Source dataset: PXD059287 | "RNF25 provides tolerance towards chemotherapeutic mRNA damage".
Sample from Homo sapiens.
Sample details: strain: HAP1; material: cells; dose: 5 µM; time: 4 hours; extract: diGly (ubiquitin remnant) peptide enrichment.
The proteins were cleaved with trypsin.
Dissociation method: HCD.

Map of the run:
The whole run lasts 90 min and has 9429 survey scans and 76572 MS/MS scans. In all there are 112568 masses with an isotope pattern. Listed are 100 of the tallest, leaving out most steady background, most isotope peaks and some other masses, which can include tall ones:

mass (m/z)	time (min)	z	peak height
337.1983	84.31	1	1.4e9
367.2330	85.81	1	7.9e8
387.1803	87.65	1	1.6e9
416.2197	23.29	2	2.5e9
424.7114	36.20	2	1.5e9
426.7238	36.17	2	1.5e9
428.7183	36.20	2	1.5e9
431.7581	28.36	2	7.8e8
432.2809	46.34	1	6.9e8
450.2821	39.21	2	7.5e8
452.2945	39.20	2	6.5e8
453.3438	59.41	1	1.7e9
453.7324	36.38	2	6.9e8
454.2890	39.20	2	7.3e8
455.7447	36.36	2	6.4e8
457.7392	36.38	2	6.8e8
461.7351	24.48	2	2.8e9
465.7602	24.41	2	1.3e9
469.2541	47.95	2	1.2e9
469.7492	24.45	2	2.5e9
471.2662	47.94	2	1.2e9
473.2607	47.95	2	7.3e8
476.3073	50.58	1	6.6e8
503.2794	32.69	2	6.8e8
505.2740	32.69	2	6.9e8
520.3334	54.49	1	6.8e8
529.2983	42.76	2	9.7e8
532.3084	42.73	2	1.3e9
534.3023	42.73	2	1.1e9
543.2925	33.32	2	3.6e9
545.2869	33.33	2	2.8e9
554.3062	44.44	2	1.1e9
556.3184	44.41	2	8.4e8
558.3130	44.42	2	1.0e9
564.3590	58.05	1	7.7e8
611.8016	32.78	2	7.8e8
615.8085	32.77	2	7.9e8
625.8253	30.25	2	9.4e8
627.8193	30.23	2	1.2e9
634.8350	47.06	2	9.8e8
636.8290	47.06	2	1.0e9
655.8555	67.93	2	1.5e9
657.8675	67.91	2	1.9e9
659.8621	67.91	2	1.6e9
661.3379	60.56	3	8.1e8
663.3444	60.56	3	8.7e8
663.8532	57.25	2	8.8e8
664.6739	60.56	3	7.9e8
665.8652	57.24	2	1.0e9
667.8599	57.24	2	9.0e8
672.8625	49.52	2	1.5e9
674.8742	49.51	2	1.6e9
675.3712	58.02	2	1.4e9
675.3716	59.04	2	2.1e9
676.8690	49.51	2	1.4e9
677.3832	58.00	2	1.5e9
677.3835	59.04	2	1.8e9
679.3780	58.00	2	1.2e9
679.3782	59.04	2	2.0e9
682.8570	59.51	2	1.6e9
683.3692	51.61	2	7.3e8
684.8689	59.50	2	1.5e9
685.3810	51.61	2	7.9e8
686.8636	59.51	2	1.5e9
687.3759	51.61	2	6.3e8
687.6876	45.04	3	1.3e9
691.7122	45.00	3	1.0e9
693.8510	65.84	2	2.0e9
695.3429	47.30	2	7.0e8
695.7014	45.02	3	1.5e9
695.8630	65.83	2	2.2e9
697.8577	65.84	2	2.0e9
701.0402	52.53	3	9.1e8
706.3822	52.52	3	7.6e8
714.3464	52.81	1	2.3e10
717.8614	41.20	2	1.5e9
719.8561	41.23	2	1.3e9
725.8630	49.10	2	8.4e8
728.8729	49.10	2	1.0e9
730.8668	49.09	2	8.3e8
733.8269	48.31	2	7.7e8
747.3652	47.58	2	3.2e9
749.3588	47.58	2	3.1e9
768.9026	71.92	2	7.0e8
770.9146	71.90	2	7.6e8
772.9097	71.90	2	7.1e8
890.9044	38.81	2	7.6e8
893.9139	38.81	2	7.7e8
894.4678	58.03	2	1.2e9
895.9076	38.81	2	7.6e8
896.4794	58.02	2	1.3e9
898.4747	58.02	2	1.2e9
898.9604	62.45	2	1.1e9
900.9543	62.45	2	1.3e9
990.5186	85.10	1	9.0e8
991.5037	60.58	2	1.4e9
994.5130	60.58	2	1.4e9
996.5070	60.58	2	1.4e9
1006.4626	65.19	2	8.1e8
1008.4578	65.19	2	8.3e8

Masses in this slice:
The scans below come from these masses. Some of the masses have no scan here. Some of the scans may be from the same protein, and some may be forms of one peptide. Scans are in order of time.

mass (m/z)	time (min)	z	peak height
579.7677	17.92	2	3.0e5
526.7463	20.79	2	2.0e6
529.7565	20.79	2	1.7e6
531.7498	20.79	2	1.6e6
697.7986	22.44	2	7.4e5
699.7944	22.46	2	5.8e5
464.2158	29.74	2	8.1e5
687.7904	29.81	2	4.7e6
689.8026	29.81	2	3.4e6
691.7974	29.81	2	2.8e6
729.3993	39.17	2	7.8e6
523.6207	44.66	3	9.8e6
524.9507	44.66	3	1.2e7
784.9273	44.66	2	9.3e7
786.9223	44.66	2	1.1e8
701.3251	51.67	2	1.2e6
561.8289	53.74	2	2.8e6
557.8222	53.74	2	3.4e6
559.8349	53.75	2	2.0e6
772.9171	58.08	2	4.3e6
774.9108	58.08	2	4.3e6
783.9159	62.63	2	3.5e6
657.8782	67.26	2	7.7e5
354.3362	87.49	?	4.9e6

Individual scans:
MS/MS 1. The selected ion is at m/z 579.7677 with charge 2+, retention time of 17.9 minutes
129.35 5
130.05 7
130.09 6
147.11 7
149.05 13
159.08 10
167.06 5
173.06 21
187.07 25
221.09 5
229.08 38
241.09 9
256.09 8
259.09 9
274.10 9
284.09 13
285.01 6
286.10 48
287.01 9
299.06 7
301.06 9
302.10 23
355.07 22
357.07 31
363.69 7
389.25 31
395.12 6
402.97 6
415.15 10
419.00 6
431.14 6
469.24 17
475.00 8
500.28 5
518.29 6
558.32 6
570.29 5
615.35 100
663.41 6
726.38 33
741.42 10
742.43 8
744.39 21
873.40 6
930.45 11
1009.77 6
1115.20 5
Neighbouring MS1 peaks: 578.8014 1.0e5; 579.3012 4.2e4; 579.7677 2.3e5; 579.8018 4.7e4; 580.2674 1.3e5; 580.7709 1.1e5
Shortlist:
1. [Acetyl]-ADGEEPEK[GG]K | 0.98
Interpreted peaks:
615.35	y(4)
286.10	b(3)
229.08	b(2)
726.38	y(5)-H2O
389.25	y(2)
187.07	int(GE)
302.10	int(DGE)
173.06	int(DG)
744.39	y(5)
469.24	int(PEK[GG])
284.09	int(DGE-H2O)
930.45	y(7)
415.15	b(4)
159.08	int(GE-CO)
259.09	int(EE)
147.11	y(1)
363.69	y(5)-H2O++
431.14	int(DGEE)
130.09	y(1)-NH3
518.29	y(3)
500.28	y(3)-H2O

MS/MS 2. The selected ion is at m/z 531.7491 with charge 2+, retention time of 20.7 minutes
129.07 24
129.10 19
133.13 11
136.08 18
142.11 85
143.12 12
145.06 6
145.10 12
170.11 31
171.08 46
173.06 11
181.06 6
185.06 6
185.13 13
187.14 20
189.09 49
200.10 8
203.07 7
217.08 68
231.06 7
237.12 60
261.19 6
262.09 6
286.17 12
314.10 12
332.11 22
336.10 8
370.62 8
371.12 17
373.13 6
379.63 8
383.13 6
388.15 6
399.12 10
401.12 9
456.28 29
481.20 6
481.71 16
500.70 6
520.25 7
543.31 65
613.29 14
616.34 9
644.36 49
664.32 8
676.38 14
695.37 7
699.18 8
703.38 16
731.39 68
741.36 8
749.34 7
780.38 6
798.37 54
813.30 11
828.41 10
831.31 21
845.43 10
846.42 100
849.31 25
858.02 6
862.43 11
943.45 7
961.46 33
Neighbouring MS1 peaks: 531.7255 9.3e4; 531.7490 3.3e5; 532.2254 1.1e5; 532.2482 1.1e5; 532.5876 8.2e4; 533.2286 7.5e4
Shortlist:
1. TDDSTSGLTR[Label:13C(6)15N(4)] | 0.99
Interpreted peaks:
846.42	y(8)
217.08	b(2)
731.39	y(7)
543.31	y(5)
644.36	y(6)
189.09	a(2)
961.46	y(9)
456.28	y(4)
332.11	b(3)
185.13	y(1)
286.17	y(2)
314.10	b(3)-H2O
828.41	y(8)-H2O
203.07	int(DS)
231.06	int(DD)
145.06	int(SG)
185.06	int(DS-H2O)

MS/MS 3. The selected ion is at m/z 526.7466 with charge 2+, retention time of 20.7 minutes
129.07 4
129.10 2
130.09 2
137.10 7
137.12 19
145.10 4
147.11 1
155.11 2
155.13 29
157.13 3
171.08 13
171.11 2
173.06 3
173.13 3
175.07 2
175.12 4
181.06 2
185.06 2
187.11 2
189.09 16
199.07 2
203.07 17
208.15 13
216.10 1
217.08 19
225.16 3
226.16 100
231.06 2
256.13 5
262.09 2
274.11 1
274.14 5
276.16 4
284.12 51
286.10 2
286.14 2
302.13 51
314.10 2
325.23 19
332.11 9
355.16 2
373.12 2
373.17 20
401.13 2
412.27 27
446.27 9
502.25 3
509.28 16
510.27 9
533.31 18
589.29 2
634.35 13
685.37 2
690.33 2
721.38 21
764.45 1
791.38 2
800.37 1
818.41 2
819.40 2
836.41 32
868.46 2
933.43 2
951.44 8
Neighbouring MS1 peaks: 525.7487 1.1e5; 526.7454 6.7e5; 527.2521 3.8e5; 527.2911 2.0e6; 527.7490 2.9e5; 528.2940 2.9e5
Against scan 2, the neutral mass is about 10.01 Da lighter. The peaks in common include that scan's b(2) and b(3). Shifted by that mass: scan 2's y(1) to 175.12, y(2) to 276.16, y(4) to 446.27, y(5) to 533.31, y(6) to 634.35.
Shortlist:
1. TDDSTSGLTR | 0.99
Interpreted peaks:
836.41	y(8)
721.38	y(7)
217.08	b(2)
533.31	y(5)
189.09	a(2)
634.35	y(6)
446.27	y(4)
332.11	b(3)
951.44	y(9)
276.16	y(2)
175.12	y(1)
818.41	y(8)-H2O
933.43	y(9)-H2O
314.10	b(3)-H2O
401.13	b(4)-H2O
199.07	b(2)-H2O

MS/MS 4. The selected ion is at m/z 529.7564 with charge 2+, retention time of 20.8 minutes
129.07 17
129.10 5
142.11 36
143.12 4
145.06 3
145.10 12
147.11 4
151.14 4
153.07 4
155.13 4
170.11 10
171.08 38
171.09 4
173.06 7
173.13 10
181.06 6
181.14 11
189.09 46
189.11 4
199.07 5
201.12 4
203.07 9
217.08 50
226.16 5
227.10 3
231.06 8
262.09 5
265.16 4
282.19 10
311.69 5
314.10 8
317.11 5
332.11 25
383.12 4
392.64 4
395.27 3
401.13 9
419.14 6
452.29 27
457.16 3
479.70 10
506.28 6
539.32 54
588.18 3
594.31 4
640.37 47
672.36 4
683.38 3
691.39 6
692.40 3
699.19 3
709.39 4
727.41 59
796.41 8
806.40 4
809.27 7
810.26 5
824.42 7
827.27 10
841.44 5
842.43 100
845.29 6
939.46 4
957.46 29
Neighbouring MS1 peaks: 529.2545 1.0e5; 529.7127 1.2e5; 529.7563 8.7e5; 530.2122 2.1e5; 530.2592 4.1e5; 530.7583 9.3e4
Against scan 3, this peptide measures about 6.02 Da heavier. Shared peaks include scan 3's b(2) and b(3). Moved by the same mass: that scan's y(1) to 181.14, y(2) to 282.19, y(4) to 452.29, y(5) to 539.32, y(6) to 640.37.
Shortlist:
1. TDDSTSGLTR[Label:13C(6)] | 0.99
Interpreted peaks:
842.43	y(8)
727.41	y(7)
539.32	y(5)
217.08	b(2)
640.37	y(6)
189.09	a(2)
957.46	y(9)
452.29	y(4)
332.11	b(3)
181.14	y(1)
282.19	y(2)
203.07	int(DS)
401.13	b(4)-H2O
314.10	b(3)-H2O
231.06	int(DD)
824.42	y(8)-H2O
419.14	b(4)
199.07	b(2)-H2O
311.69	y(6)-H2O++
265.16	y(2)-NH3
939.46	y(9)-H2O
395.27	y(3)
145.06	int(SG)

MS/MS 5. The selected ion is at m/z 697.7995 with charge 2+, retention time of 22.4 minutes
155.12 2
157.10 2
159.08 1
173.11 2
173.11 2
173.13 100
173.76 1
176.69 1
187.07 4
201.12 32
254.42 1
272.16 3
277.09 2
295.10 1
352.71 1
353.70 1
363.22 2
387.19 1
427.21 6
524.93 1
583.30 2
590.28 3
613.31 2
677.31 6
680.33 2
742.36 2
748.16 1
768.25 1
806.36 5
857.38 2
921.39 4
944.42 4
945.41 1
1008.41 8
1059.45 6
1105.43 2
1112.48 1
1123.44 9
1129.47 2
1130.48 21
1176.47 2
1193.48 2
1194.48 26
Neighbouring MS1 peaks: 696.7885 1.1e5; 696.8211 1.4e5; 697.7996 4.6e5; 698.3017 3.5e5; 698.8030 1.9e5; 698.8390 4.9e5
Shortlist:
1. TVADSDESYM[Oxidation]EK[Label:2H(4)] | 0.99
Interpreted peaks:
173.13	a(2)
201.12	b(2)
1194.48	y(10)
1130.48	y(10)-CH4SO
1123.44	y(9)
1008.41	y(8)
677.31	y(5)
1059.45	y(9)-CH4SO
427.21	y(3)
806.36	y(6)
944.42	y(8)-CH4SO
187.07	int(AD)
921.39	y(7)
590.28	y(4)
272.16	b(3)
742.36	y(6)-CH4SO
1105.43	y(9)-H2O
613.31	y(5)-CH4SO
1176.47	y(10)-H2O
363.22	y(3)-CH4SO
857.38	y(7)-CH4SO
277.09	int(M[Oxidation]E)
159.08	int(AD-CO)
387.19	b(4)

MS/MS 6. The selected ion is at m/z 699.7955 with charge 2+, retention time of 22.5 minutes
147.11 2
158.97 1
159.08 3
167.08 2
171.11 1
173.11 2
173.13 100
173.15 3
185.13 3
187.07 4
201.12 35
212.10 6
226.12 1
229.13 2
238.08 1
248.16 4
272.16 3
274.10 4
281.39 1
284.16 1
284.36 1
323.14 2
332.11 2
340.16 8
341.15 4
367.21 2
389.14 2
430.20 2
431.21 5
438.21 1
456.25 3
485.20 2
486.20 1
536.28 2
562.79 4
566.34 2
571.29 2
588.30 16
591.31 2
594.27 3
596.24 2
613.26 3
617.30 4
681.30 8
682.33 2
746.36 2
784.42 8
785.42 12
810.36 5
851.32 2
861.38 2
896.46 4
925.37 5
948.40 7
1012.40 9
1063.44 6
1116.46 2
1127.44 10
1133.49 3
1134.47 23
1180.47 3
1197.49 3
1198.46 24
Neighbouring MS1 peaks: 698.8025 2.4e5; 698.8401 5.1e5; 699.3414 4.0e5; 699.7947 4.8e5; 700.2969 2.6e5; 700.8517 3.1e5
Against scan 5, the neutral mass is about 3.99 Da heavier. The peaks in common include scan 5's b(2) and b(3). Shifted by that mass: scan 5's y(3) to 431.21, y(4) to 594.27, y(5) to 681.30, y(6) to 810.36, y(7) to 925.37.
Shortlist:
1. TVADSDESYM[Oxidation]EK[Label:13C(6)15N(2)] | 0.99
Interpreted peaks:
173.13	a(2)
201.12	b(2)
1198.46	y(10)
1134.47	y(10)-CH4SO
1127.44	y(9)
1012.40	y(8)
681.30	y(5)
948.40	y(8)-CH4SO
1063.44	y(9)-CH4SO
810.36	y(6)
431.21	y(3)
925.37	y(7)
187.07	int(AD)
274.10	int(ADS)
617.30	y(5)-CH4SO
272.16	b(3)
594.27	y(4)
1180.47	y(10)-H2O
159.08	int(AD-CO)
367.21	y(3)-CH4SO
332.11	int(SDE)
284.16	y(2)
171.11	int(VA)

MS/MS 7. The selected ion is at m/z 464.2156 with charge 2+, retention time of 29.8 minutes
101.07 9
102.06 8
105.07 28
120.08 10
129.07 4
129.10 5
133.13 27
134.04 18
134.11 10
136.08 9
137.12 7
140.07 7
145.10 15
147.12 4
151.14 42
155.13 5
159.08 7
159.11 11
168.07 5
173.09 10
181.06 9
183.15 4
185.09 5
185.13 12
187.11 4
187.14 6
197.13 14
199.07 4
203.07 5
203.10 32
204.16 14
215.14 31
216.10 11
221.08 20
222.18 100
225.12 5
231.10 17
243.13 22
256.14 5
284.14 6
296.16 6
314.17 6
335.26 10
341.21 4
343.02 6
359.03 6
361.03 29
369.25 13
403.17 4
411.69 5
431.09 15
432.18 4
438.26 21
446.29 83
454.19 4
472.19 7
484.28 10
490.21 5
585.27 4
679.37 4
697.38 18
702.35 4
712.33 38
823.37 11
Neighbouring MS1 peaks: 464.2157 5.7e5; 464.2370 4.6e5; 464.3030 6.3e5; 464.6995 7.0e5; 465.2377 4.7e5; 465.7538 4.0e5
Shortlist:
1. SQC[+125.0477]DAIR[+10.0083] | 0.70
Interpreted peaks:
712.33	y(5)
369.25	y(3)
185.13	y(1)
823.37	y(6)-NH3
216.10	b(2)
484.28	y(4)
101.07	imm. Q
411.69	y(6)-H2O++
199.07	b(2)-NH3

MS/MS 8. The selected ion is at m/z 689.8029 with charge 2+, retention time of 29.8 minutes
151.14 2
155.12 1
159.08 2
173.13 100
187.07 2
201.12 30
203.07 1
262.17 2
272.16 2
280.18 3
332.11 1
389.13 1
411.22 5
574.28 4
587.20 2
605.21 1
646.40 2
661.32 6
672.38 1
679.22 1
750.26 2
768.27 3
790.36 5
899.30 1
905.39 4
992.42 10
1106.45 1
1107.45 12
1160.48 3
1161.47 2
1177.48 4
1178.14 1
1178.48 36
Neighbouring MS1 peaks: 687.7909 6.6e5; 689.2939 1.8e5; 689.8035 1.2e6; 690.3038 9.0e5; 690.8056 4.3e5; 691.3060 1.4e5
Relative to scan 5, the neutral mass is about 15.99 Da lighter. Recurring here: scan 5's b(2) and b(3). Shifted by that mass: that scan's y(3) to 411.22, y(4) to 574.28, y(5) to 661.32, y(6) to 790.36, y(7) to 905.39.
Shortlist:
1. TVADSDESYMEK[Label:2H(4)] | 0.99
Interpreted peaks:
173.13	a(2)
1178.48	y(10)
201.12	b(2)
1107.45	y(9)
992.42	y(8)
661.32	y(5)
411.22	y(3)
790.36	y(6)
574.28	y(4)
905.39	y(7)
280.18	y(2)
1160.48	y(10)-H2O
272.16	b(3)
151.14	y(1)
187.07	int(AD)
262.17	y(2)-H2O
159.08	int(AD-CO)
332.11	int(SDE)
389.13	int(ADSD)
203.07	int(DS)

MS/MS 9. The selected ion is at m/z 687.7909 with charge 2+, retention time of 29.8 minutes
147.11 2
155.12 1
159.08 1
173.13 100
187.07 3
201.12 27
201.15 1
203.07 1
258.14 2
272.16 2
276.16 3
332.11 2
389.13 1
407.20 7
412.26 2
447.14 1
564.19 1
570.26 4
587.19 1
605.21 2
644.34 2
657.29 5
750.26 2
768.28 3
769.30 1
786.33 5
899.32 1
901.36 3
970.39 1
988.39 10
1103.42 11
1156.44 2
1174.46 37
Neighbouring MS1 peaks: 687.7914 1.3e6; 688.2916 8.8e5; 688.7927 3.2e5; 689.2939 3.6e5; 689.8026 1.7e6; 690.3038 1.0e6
Compared with scan 8, this peptide measures about 4.02 Da lighter. Shared peaks include scan 8's b(2) and b(3). Moved by the same mass: scan 8's y(1) to 147.11, y(2) to 276.16, y(3) to 407.20, y(4) to 570.26, y(5) to 657.29.
Shortlist:
1. TVADSDESYMEK | 0.99
Interpreted peaks:
173.13	a(2)
1174.46	y(10)
201.12	b(2)
1103.42	y(9)
988.39	y(8)
407.20	y(3)
786.33	y(6)
657.29	y(5)
570.26	y(4)
276.16	y(2)
901.36	y(7)
187.07	int(AD)
1156.44	y(10)-H2O
272.16	b(3)
147.11	y(1)
258.14	y(2)-H2O
332.11	int(SDE)
159.08	int(AD-CO)
447.14	int(DSDE)
203.07	int(DS)
970.39	y(8)-H2O
389.13	int(ADSD)

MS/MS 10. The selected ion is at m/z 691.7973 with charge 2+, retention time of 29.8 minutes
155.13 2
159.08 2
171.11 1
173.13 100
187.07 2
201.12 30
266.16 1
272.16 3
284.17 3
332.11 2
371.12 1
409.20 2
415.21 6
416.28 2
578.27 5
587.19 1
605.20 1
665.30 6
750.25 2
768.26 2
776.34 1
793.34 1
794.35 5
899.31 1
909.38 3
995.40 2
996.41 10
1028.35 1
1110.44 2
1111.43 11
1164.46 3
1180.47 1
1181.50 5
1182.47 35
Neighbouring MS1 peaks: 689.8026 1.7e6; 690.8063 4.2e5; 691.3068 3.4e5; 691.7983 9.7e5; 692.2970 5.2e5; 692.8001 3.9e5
Relative to scan 9, this peptide measures about 8.01 Da heavier. Shared peaks include scan 9's b(2) and b(3). Shifted by that mass: that scan's y(1) to 155.13, y(2) to 284.17, y(3) to 415.21, y(4) to 578.27, y(5) to 665.30.
Shortlist:
1. TVADSDESYMEK[Label:13C(6)15N(2)] | 0.99
Interpreted peaks:
173.13	a(2)
1182.47	y(10)
201.12	b(2)
1111.43	y(9)
996.41	y(8)
665.30	y(5)
415.21	y(3)
794.35	y(6)
578.27	y(4)
909.38	y(7)
272.16	b(3)
284.17	y(2)
1164.46	y(10)-H2O
187.07	int(AD)
155.13	y(1)
332.11	int(SDE)
159.08	int(AD-CO)
776.34	y(6)-H2O
171.11	int(VA)
266.16	y(2)-H2O

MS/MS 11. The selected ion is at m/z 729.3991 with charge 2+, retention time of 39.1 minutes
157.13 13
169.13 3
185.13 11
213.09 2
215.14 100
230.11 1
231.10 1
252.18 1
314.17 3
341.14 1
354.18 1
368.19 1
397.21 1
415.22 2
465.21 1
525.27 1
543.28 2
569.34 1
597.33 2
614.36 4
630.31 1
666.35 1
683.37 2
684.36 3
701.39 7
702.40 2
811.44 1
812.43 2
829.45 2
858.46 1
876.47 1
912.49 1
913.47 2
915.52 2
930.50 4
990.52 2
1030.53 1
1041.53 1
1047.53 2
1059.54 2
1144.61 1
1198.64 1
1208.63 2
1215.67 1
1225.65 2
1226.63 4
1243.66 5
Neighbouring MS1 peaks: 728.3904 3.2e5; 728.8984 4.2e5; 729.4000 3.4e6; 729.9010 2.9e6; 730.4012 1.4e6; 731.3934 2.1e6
Shortlist:
1. EALK[Label:13C(6)15N(2)]QLHSETQR[Label:13C(6)15N(4)] | 0.35
Interpreted peaks:
185.13	y(1)
314.17	b(3)
915.52	b(8)
990.52	y(8)-H2O
543.28	y(4)
525.27	y(4)-H2O
1144.61	y(9)
397.21	y(3)-NH3
630.31	y(5)
811.44	b(7)-NH3

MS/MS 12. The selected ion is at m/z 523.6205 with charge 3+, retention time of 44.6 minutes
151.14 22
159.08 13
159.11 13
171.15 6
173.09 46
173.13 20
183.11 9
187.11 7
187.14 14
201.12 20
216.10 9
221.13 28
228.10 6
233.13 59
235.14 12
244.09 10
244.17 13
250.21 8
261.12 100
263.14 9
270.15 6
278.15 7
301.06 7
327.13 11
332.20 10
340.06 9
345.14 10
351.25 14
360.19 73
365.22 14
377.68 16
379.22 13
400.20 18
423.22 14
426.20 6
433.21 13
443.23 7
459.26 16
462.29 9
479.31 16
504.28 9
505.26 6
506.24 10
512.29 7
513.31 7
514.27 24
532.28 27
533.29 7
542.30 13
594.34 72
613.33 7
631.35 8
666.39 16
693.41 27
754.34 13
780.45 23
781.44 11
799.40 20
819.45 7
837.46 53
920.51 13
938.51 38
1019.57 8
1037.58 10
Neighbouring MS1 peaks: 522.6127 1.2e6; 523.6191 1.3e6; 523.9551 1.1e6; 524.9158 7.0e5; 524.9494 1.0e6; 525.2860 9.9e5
Shortlist:
1. TAPYVVTGSVDQTVK[Label:2H(4)] | 0.99
Interpreted peaks:
360.19	int(PYV)
594.34	y(5)
837.46	y(8)
173.09	b(2)
938.51	y(9)
532.28	b(5)
693.41	y(6)
514.27	b(5)-H2O
780.45	y(7)
151.14	y(1)
459.26	int(PYVV)
479.31	y(4)
351.25	y(3)
920.51	y(9)-H2O
433.21	b(4)
327.13	int(DQT-H2O)
1037.58	y(10)
345.14	int(DQT)
462.29	y(4)-NH3
504.28	a(5)
250.21	y(2)
1019.57	y(10)-H2O
631.35	b(6)
613.33	b(6)-H2O
819.45	y(8)-H2O
270.15	b(3)

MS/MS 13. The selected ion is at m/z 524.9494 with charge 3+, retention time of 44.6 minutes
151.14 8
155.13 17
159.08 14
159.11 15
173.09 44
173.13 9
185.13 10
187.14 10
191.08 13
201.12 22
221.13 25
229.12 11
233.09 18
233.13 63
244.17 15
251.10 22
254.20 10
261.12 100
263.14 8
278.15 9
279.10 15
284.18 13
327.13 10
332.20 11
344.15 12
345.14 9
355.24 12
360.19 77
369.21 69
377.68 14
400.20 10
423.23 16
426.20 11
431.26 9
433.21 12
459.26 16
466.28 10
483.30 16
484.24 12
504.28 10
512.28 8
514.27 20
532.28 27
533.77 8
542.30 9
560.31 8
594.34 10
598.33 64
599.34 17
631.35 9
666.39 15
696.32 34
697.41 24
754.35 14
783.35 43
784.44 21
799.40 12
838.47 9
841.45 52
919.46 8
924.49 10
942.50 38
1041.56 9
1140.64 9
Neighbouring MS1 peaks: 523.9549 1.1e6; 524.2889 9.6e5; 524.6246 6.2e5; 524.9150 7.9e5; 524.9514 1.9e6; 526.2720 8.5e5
Compared with scan 12, the neutral mass is about 3.99 Da heavier. The peaks in common include scan 12's b(2), b(4), b(5) and b(6). Moved by the same mass: scan 12's y(1) to 155.13, y(2) to 254.20, y(3) to 355.24, y(4) to 483.30, y(5) to 598.33.
Shortlist:
1. TAPYVVTGSVDQTVK[Label:13C(6)15N(2)] | 0.99
Interpreted peaks:
360.19	int(PYV)
598.33	y(5)
841.45	y(8)
173.09	b(2)
942.50	y(9)
532.28	b(5)
784.44	y(7)
514.27	b(5)-H2O
155.13	y(1)
459.26	int(PYVV)
483.30	y(4)
433.21	b(4)
355.24	y(3)
504.28	a(5)
327.13	int(DQT-H2O)
924.49	y(9)-H2O
254.20	y(2)
466.28	y(4)-NH3
631.35	b(6)
345.14	int(DQT)
1041.56	y(10)
1140.64	y(11)
560.31	int(PYVVT)
512.28	y(10)-H2O++

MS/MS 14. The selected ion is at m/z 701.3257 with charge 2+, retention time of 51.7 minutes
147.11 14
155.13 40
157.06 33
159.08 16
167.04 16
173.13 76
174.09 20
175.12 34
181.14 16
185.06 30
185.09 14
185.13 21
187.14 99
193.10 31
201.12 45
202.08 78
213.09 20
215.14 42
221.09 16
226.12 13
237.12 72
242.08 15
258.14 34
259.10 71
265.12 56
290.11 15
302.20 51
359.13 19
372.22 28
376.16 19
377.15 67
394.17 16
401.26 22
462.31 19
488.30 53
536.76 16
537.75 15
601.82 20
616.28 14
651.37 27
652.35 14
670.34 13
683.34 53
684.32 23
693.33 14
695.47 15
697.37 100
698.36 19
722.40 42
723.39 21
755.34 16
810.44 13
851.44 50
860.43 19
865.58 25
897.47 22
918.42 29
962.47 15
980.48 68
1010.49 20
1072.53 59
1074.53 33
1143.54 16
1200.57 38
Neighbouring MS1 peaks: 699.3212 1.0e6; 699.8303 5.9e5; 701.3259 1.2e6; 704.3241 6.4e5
Shortlist:
1. SNGYEEAYSVFK[Label:13C(6)15N(2)] | 0.99
Interpreted peaks:
202.08	b(2)
259.10	b(3)
980.48	y(8)
488.30	y(4)
302.20	y(2)
851.44	y(7)
722.40	y(6)
155.13	y(1)
1200.57	y(10)
185.06	b(2)-NH3
651.37	y(5)
401.26	y(3)
174.09	a(2)
1143.54	y(9)
242.08	b(3)-NH3
962.47	y(8)-H2O

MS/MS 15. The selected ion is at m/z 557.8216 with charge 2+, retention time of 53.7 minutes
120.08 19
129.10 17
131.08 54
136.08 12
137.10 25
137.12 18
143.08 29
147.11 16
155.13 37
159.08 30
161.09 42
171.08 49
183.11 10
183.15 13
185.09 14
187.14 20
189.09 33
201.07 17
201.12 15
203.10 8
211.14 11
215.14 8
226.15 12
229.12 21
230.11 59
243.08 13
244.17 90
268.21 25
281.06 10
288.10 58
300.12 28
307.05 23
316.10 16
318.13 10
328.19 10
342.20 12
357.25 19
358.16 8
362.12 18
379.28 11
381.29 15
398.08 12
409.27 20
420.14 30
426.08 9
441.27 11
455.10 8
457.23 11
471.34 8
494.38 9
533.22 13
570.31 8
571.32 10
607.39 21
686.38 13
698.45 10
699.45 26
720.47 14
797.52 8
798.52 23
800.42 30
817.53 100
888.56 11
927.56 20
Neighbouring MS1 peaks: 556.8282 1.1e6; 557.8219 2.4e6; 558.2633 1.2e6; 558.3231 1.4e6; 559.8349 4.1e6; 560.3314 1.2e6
Shortlist:
1. STEVEVLLPK | 0.99
Interpreted peaks:
244.17	y(2)
171.08	b(2)-H2O
161.09	a(2)
189.09	b(2)
300.12	b(3)-H2O
357.25	y(3)
129.10	y(1)-H2O
147.11	y(1)
226.15	y(2)-H2O
342.20	int(EVL)
441.27	int(VEVL)
457.23	int(EVEV)
328.19	int(VEV)
698.45	y(6)
318.13	b(3)
358.16	int(EVE)
797.52	y(7)

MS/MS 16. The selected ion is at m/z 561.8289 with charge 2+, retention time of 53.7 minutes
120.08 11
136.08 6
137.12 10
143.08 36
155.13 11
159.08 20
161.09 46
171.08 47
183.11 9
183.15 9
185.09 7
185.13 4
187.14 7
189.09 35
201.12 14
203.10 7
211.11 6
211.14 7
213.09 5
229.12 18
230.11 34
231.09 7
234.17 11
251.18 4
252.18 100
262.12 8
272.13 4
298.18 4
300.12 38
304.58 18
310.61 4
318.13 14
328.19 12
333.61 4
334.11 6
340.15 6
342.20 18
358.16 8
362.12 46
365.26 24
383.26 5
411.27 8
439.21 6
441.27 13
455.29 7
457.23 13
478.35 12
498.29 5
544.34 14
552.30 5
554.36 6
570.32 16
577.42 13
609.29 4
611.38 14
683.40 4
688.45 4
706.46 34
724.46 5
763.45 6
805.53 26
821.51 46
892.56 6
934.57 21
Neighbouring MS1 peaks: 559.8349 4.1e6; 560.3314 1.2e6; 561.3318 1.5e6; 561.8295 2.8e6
Against scan 15, this peptide measures about 8.01 Da heavier. Shared peaks include scan 15's b(2) and b(3). Shifted by that mass: that scan's y(1) to 155.13, y(2) to 252.18, y(3) to 365.26, y(6) to 706.46, y(7) to 805.53.
Shortlist:
1. STEVEVLLPK[Label:13C(6)15N(2)] | 0.99
Interpreted peaks:
252.18	y(2)
171.08	b(2)-H2O
161.09	a(2)
300.12	b(3)-H2O
189.09	b(2)
706.46	y(6)
805.53	y(7)
365.26	y(3)
934.57	y(8)
229.12	int(EV)
342.20	int(EVL)
318.13	b(3)
201.12	int(EV-CO)
441.27	int(VEVL)
577.42	y(5)
457.23	int(EVEV)
478.35	y(4)
328.19	int(VEV)
155.13	y(1)
234.17	y(2)-H2O
137.12	y(1)-H2O
183.15	int(LP-CO)
358.16	int(EVE)
455.29	int(EVLL)
211.14	int(LP)
211.11	int(EV-H2O)
340.15	int(EVE-H2O)
688.45	y(6)-H2O

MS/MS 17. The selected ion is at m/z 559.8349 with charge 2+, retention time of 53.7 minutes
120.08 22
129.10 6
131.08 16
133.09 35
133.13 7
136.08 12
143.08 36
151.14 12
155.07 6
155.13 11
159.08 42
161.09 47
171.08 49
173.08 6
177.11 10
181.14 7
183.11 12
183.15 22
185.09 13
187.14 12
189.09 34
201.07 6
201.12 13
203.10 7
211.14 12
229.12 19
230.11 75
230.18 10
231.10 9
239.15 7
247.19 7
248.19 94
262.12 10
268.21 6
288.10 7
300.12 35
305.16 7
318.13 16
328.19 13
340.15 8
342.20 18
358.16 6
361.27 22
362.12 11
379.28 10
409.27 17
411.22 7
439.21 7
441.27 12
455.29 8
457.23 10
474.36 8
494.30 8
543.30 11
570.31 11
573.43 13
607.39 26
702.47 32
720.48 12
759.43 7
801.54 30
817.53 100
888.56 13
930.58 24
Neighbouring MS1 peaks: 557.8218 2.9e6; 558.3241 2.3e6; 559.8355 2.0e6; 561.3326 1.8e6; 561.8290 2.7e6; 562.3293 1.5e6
Relative to scan 15, this peptide measures about 4.03 Da heavier. The peaks in common include that scan's b(2) and b(3). Moved by the same mass: scan 15's y(1) to 151.14, y(2) to 248.19, y(3) to 361.27, y(6) to 702.47, y(7) to 801.54.
Shortlist:
1. STEVEVLLPK[Label:2H(4)] | 0.99
Interpreted peaks:
248.19	y(2)
171.08	b(2)-H2O
161.09	a(2)
300.12	b(3)-H2O
189.09	b(2)
702.47	y(6)
801.54	y(7)
930.58	y(8)
361.27	y(3)
342.20	int(EVL)
318.13	b(3)
573.43	y(5)
328.19	int(VEV)
151.14	y(1)
441.27	int(VEVL)
457.23	int(EVEV)
230.18	y(2)-H2O
474.36	y(4)
340.15	int(EVE-H2O)
455.29	int(EVLL)
133.13	y(1)-H2O
358.16	int(EVE)

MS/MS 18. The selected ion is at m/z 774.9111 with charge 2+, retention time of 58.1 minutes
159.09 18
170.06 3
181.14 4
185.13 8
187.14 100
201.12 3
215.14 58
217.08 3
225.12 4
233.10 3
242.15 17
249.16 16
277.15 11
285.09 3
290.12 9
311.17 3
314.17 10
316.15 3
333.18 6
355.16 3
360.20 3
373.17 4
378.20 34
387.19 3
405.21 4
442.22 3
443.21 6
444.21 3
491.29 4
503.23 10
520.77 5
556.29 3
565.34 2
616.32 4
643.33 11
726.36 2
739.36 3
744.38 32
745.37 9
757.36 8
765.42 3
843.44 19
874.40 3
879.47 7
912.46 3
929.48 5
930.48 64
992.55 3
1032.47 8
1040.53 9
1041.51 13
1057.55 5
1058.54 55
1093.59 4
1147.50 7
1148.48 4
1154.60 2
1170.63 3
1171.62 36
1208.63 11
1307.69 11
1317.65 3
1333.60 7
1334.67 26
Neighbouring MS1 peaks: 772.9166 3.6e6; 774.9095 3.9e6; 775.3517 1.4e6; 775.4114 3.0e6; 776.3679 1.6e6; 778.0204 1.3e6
Shortlist:
1. TLYLQSVTSIEER[Label:13C(6)15N(4)] | 0.99
Interpreted peaks:
187.14	a(2)
930.48	y(8)
215.14	b(2)
1058.54	y(9)
1171.62	y(10)
378.20	b(3)
744.38	y(6)
1334.67	y(11)
843.44	y(7)
242.15	int(LQ)
249.16	int(LY-CO)
1041.51	y(9)-NH3
643.33	y(5)
277.15	int(LY)
314.17	y(2)
1040.53	y(9)-H2O
185.13	y(1)
443.21	y(3)
520.77	y(9)-H2O++
405.21	int(YLQ)
491.29	b(4)
201.12	int(VT)
912.46	y(8)-H2O
556.29	y(4)
360.20	b(3)-H2O
1317.65	y(11)-NH3
1154.60	y(10)-NH3

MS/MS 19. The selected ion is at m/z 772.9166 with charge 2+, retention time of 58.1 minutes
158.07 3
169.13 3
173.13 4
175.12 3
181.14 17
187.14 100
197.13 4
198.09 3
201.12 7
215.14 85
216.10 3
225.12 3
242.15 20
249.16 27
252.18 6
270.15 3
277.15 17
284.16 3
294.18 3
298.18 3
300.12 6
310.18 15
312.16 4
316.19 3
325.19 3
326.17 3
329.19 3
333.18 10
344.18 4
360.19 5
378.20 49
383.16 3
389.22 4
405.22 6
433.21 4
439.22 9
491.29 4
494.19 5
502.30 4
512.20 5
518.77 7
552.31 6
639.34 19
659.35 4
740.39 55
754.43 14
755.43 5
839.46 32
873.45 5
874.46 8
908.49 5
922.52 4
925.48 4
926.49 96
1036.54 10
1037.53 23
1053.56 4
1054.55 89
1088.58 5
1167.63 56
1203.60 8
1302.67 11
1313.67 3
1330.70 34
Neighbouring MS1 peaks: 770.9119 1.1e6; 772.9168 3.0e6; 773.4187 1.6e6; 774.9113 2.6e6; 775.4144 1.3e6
Compared with scan 18, the neutral mass is about 3.99 Da lighter. The peaks in common include scan 18's b(2), b(3) and b(4). Moved by the same mass: that scan's y(1) to 181.14, y(2) to 310.18, y(3) to 439.22, y(4) to 552.31, y(5) to 639.34.
Shortlist:
1. TLYLQSVTSIEER[Label:13C(6)] | 0.99
Interpreted peaks:
187.14	a(2)
926.49	y(8)
1054.55	y(9)
215.14	b(2)
1167.63	y(10)
740.39	y(6)
378.20	b(3)
1330.70	y(11)
839.46	y(7)
249.16	int(LY-CO)
1037.53	y(9)-NH3
242.15	int(LQ)
639.34	y(5)
181.14	y(1)
277.15	int(LY)
310.18	y(2)
1036.54	y(9)-H2O
439.22	y(3)
518.77	y(9)-H2O++
201.12	int(VT)
552.31	y(4)
405.22	int(YLQ)
360.19	b(3)-H2O
491.29	b(4)
173.13	int(VT-CO)
197.13	b(2)-H2O
198.09	int(QS-H2O)
1313.67	y(11)-NH3
216.10	int(QS)

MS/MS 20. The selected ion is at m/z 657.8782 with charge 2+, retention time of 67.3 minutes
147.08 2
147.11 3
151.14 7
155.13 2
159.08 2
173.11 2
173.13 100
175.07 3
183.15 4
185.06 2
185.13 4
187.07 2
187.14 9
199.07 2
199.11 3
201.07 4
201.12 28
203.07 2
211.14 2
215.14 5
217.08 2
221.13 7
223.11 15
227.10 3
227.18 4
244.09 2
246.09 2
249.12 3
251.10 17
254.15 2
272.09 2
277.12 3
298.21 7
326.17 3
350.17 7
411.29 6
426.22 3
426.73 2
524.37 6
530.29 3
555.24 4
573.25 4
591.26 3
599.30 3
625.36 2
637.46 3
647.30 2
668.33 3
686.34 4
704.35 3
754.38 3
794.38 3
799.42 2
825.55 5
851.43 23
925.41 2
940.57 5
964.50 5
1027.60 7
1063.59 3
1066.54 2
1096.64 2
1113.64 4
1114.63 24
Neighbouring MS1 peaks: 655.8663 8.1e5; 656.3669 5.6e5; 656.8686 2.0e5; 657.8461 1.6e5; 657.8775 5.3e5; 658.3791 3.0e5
Shortlist:
1. SLSSDSTLLLFK[Label:2H(4)] | 0.98
Interpreted peaks:
173.13	a(2)
201.12	b(2)
1114.63	y(10)
187.14	int(TL-CO)
298.21	y(2)
151.14	y(1)
1027.60	y(9)
524.37	y(4)
411.29	y(3)
940.57	y(8)
215.14	int(TL)
825.55	y(7)
227.18	int(LL)
175.07	int(SS)
637.46	y(5)
147.08	int(SS-CO)
203.07	int(SD)
185.06	int(SD-H2O)

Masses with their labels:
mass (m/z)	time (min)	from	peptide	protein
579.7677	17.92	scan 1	[Acetyl]-ADGEEPEK[GG]K	UBA3
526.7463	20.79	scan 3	TDDSTSGLTR	CLSPN
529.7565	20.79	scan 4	TDDSTSGLTR[Label:13C(6)]	CLSPN
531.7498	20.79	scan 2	TDDSTSGLTR[Label:13C(6)15N(4)]	CLSPN
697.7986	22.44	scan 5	TVADSDESYM[Oxidation]EK[Label:2H(4)]	CLSPN
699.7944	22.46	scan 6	TVADSDESYM[Oxidation]EK[Label:13C(6)15N(2)]	CLSPN
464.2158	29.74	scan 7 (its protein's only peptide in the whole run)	SQC[+125.0477]DAIR[+10.0083] (uncertain)	WDR11, if the peptide is right (rests on one peptide)
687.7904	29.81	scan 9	TVADSDESYMEK	CLSPN
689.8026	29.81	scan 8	TVADSDESYMEK[Label:2H(4)]	CLSPN
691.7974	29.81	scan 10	TVADSDESYMEK[Label:13C(6)15N(2)]	CLSPN
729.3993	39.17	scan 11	EALK[Label:13C(6)15N(2)]QLHSETQR[Label:13C(6)15N(4)] (only a guess)	CLSPN, if the peptide is right
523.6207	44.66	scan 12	TAPYVVTGSVDQTVK[Label:2H(4)]	PAFAH1B1
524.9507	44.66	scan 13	TAPYVVTGSVDQTVK[Label:13C(6)15N(2)]	PAFAH1B1
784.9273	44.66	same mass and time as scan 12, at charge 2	TAPYVVTGSVDQTVK[Label:2H(4)]	PAFAH1B1
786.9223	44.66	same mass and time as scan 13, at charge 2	TAPYVVTGSVDQTVK[Label:13C(6)15N(2)]	PAFAH1B1
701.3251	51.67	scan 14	SNGYEEAYSVFK[Label:13C(6)15N(2)]	PAFAH1B1
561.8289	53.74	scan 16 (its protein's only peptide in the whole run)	STEVEVLLPK[Label:13C(6)15N(2)]	SERPINB9 (rests on one peptide)
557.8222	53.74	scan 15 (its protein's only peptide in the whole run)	STEVEVLLPK	SERPINB9 (rests on one peptide)
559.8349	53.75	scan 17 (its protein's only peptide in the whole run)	STEVEVLLPK[Label:2H(4)]	SERPINB9 (rests on one peptide)
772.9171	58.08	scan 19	TLYLQSVTSIEER[Label:13C(6)]	UBA3
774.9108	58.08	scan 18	TLYLQSVTSIEER[Label:13C(6)15N(4)]	UBA3
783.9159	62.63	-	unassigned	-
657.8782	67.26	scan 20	SLSSDSTLLLFK[Label:2H(4)]	CLSPN
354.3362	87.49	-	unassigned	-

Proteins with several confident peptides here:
- Scans 1, 18 and 19: 2 peptides of NEDD8-activating enzyme E1 catalytic subunit (UBA3, Q8TBC4). These scans cover residues 2-10 and 412-424 of its 463 residues.
- Scans 2, 3, 4, 5, 6, 8, 9, 10 and 20: 3 peptides of Claspin (CLSPN, Q9HAW4). These scans cover residues 106-117, 718-729 and 1322-1331 of its 1339 residues. Scan 11 may belong here too.
- Scans 12, 13 and 14: 2 peptides of Platelet-activating factor acetylhydrolase IB subunit beta (PAFAH1B1, P43034). These scans cover residues 21-32 and 391-405 of its 410 residues.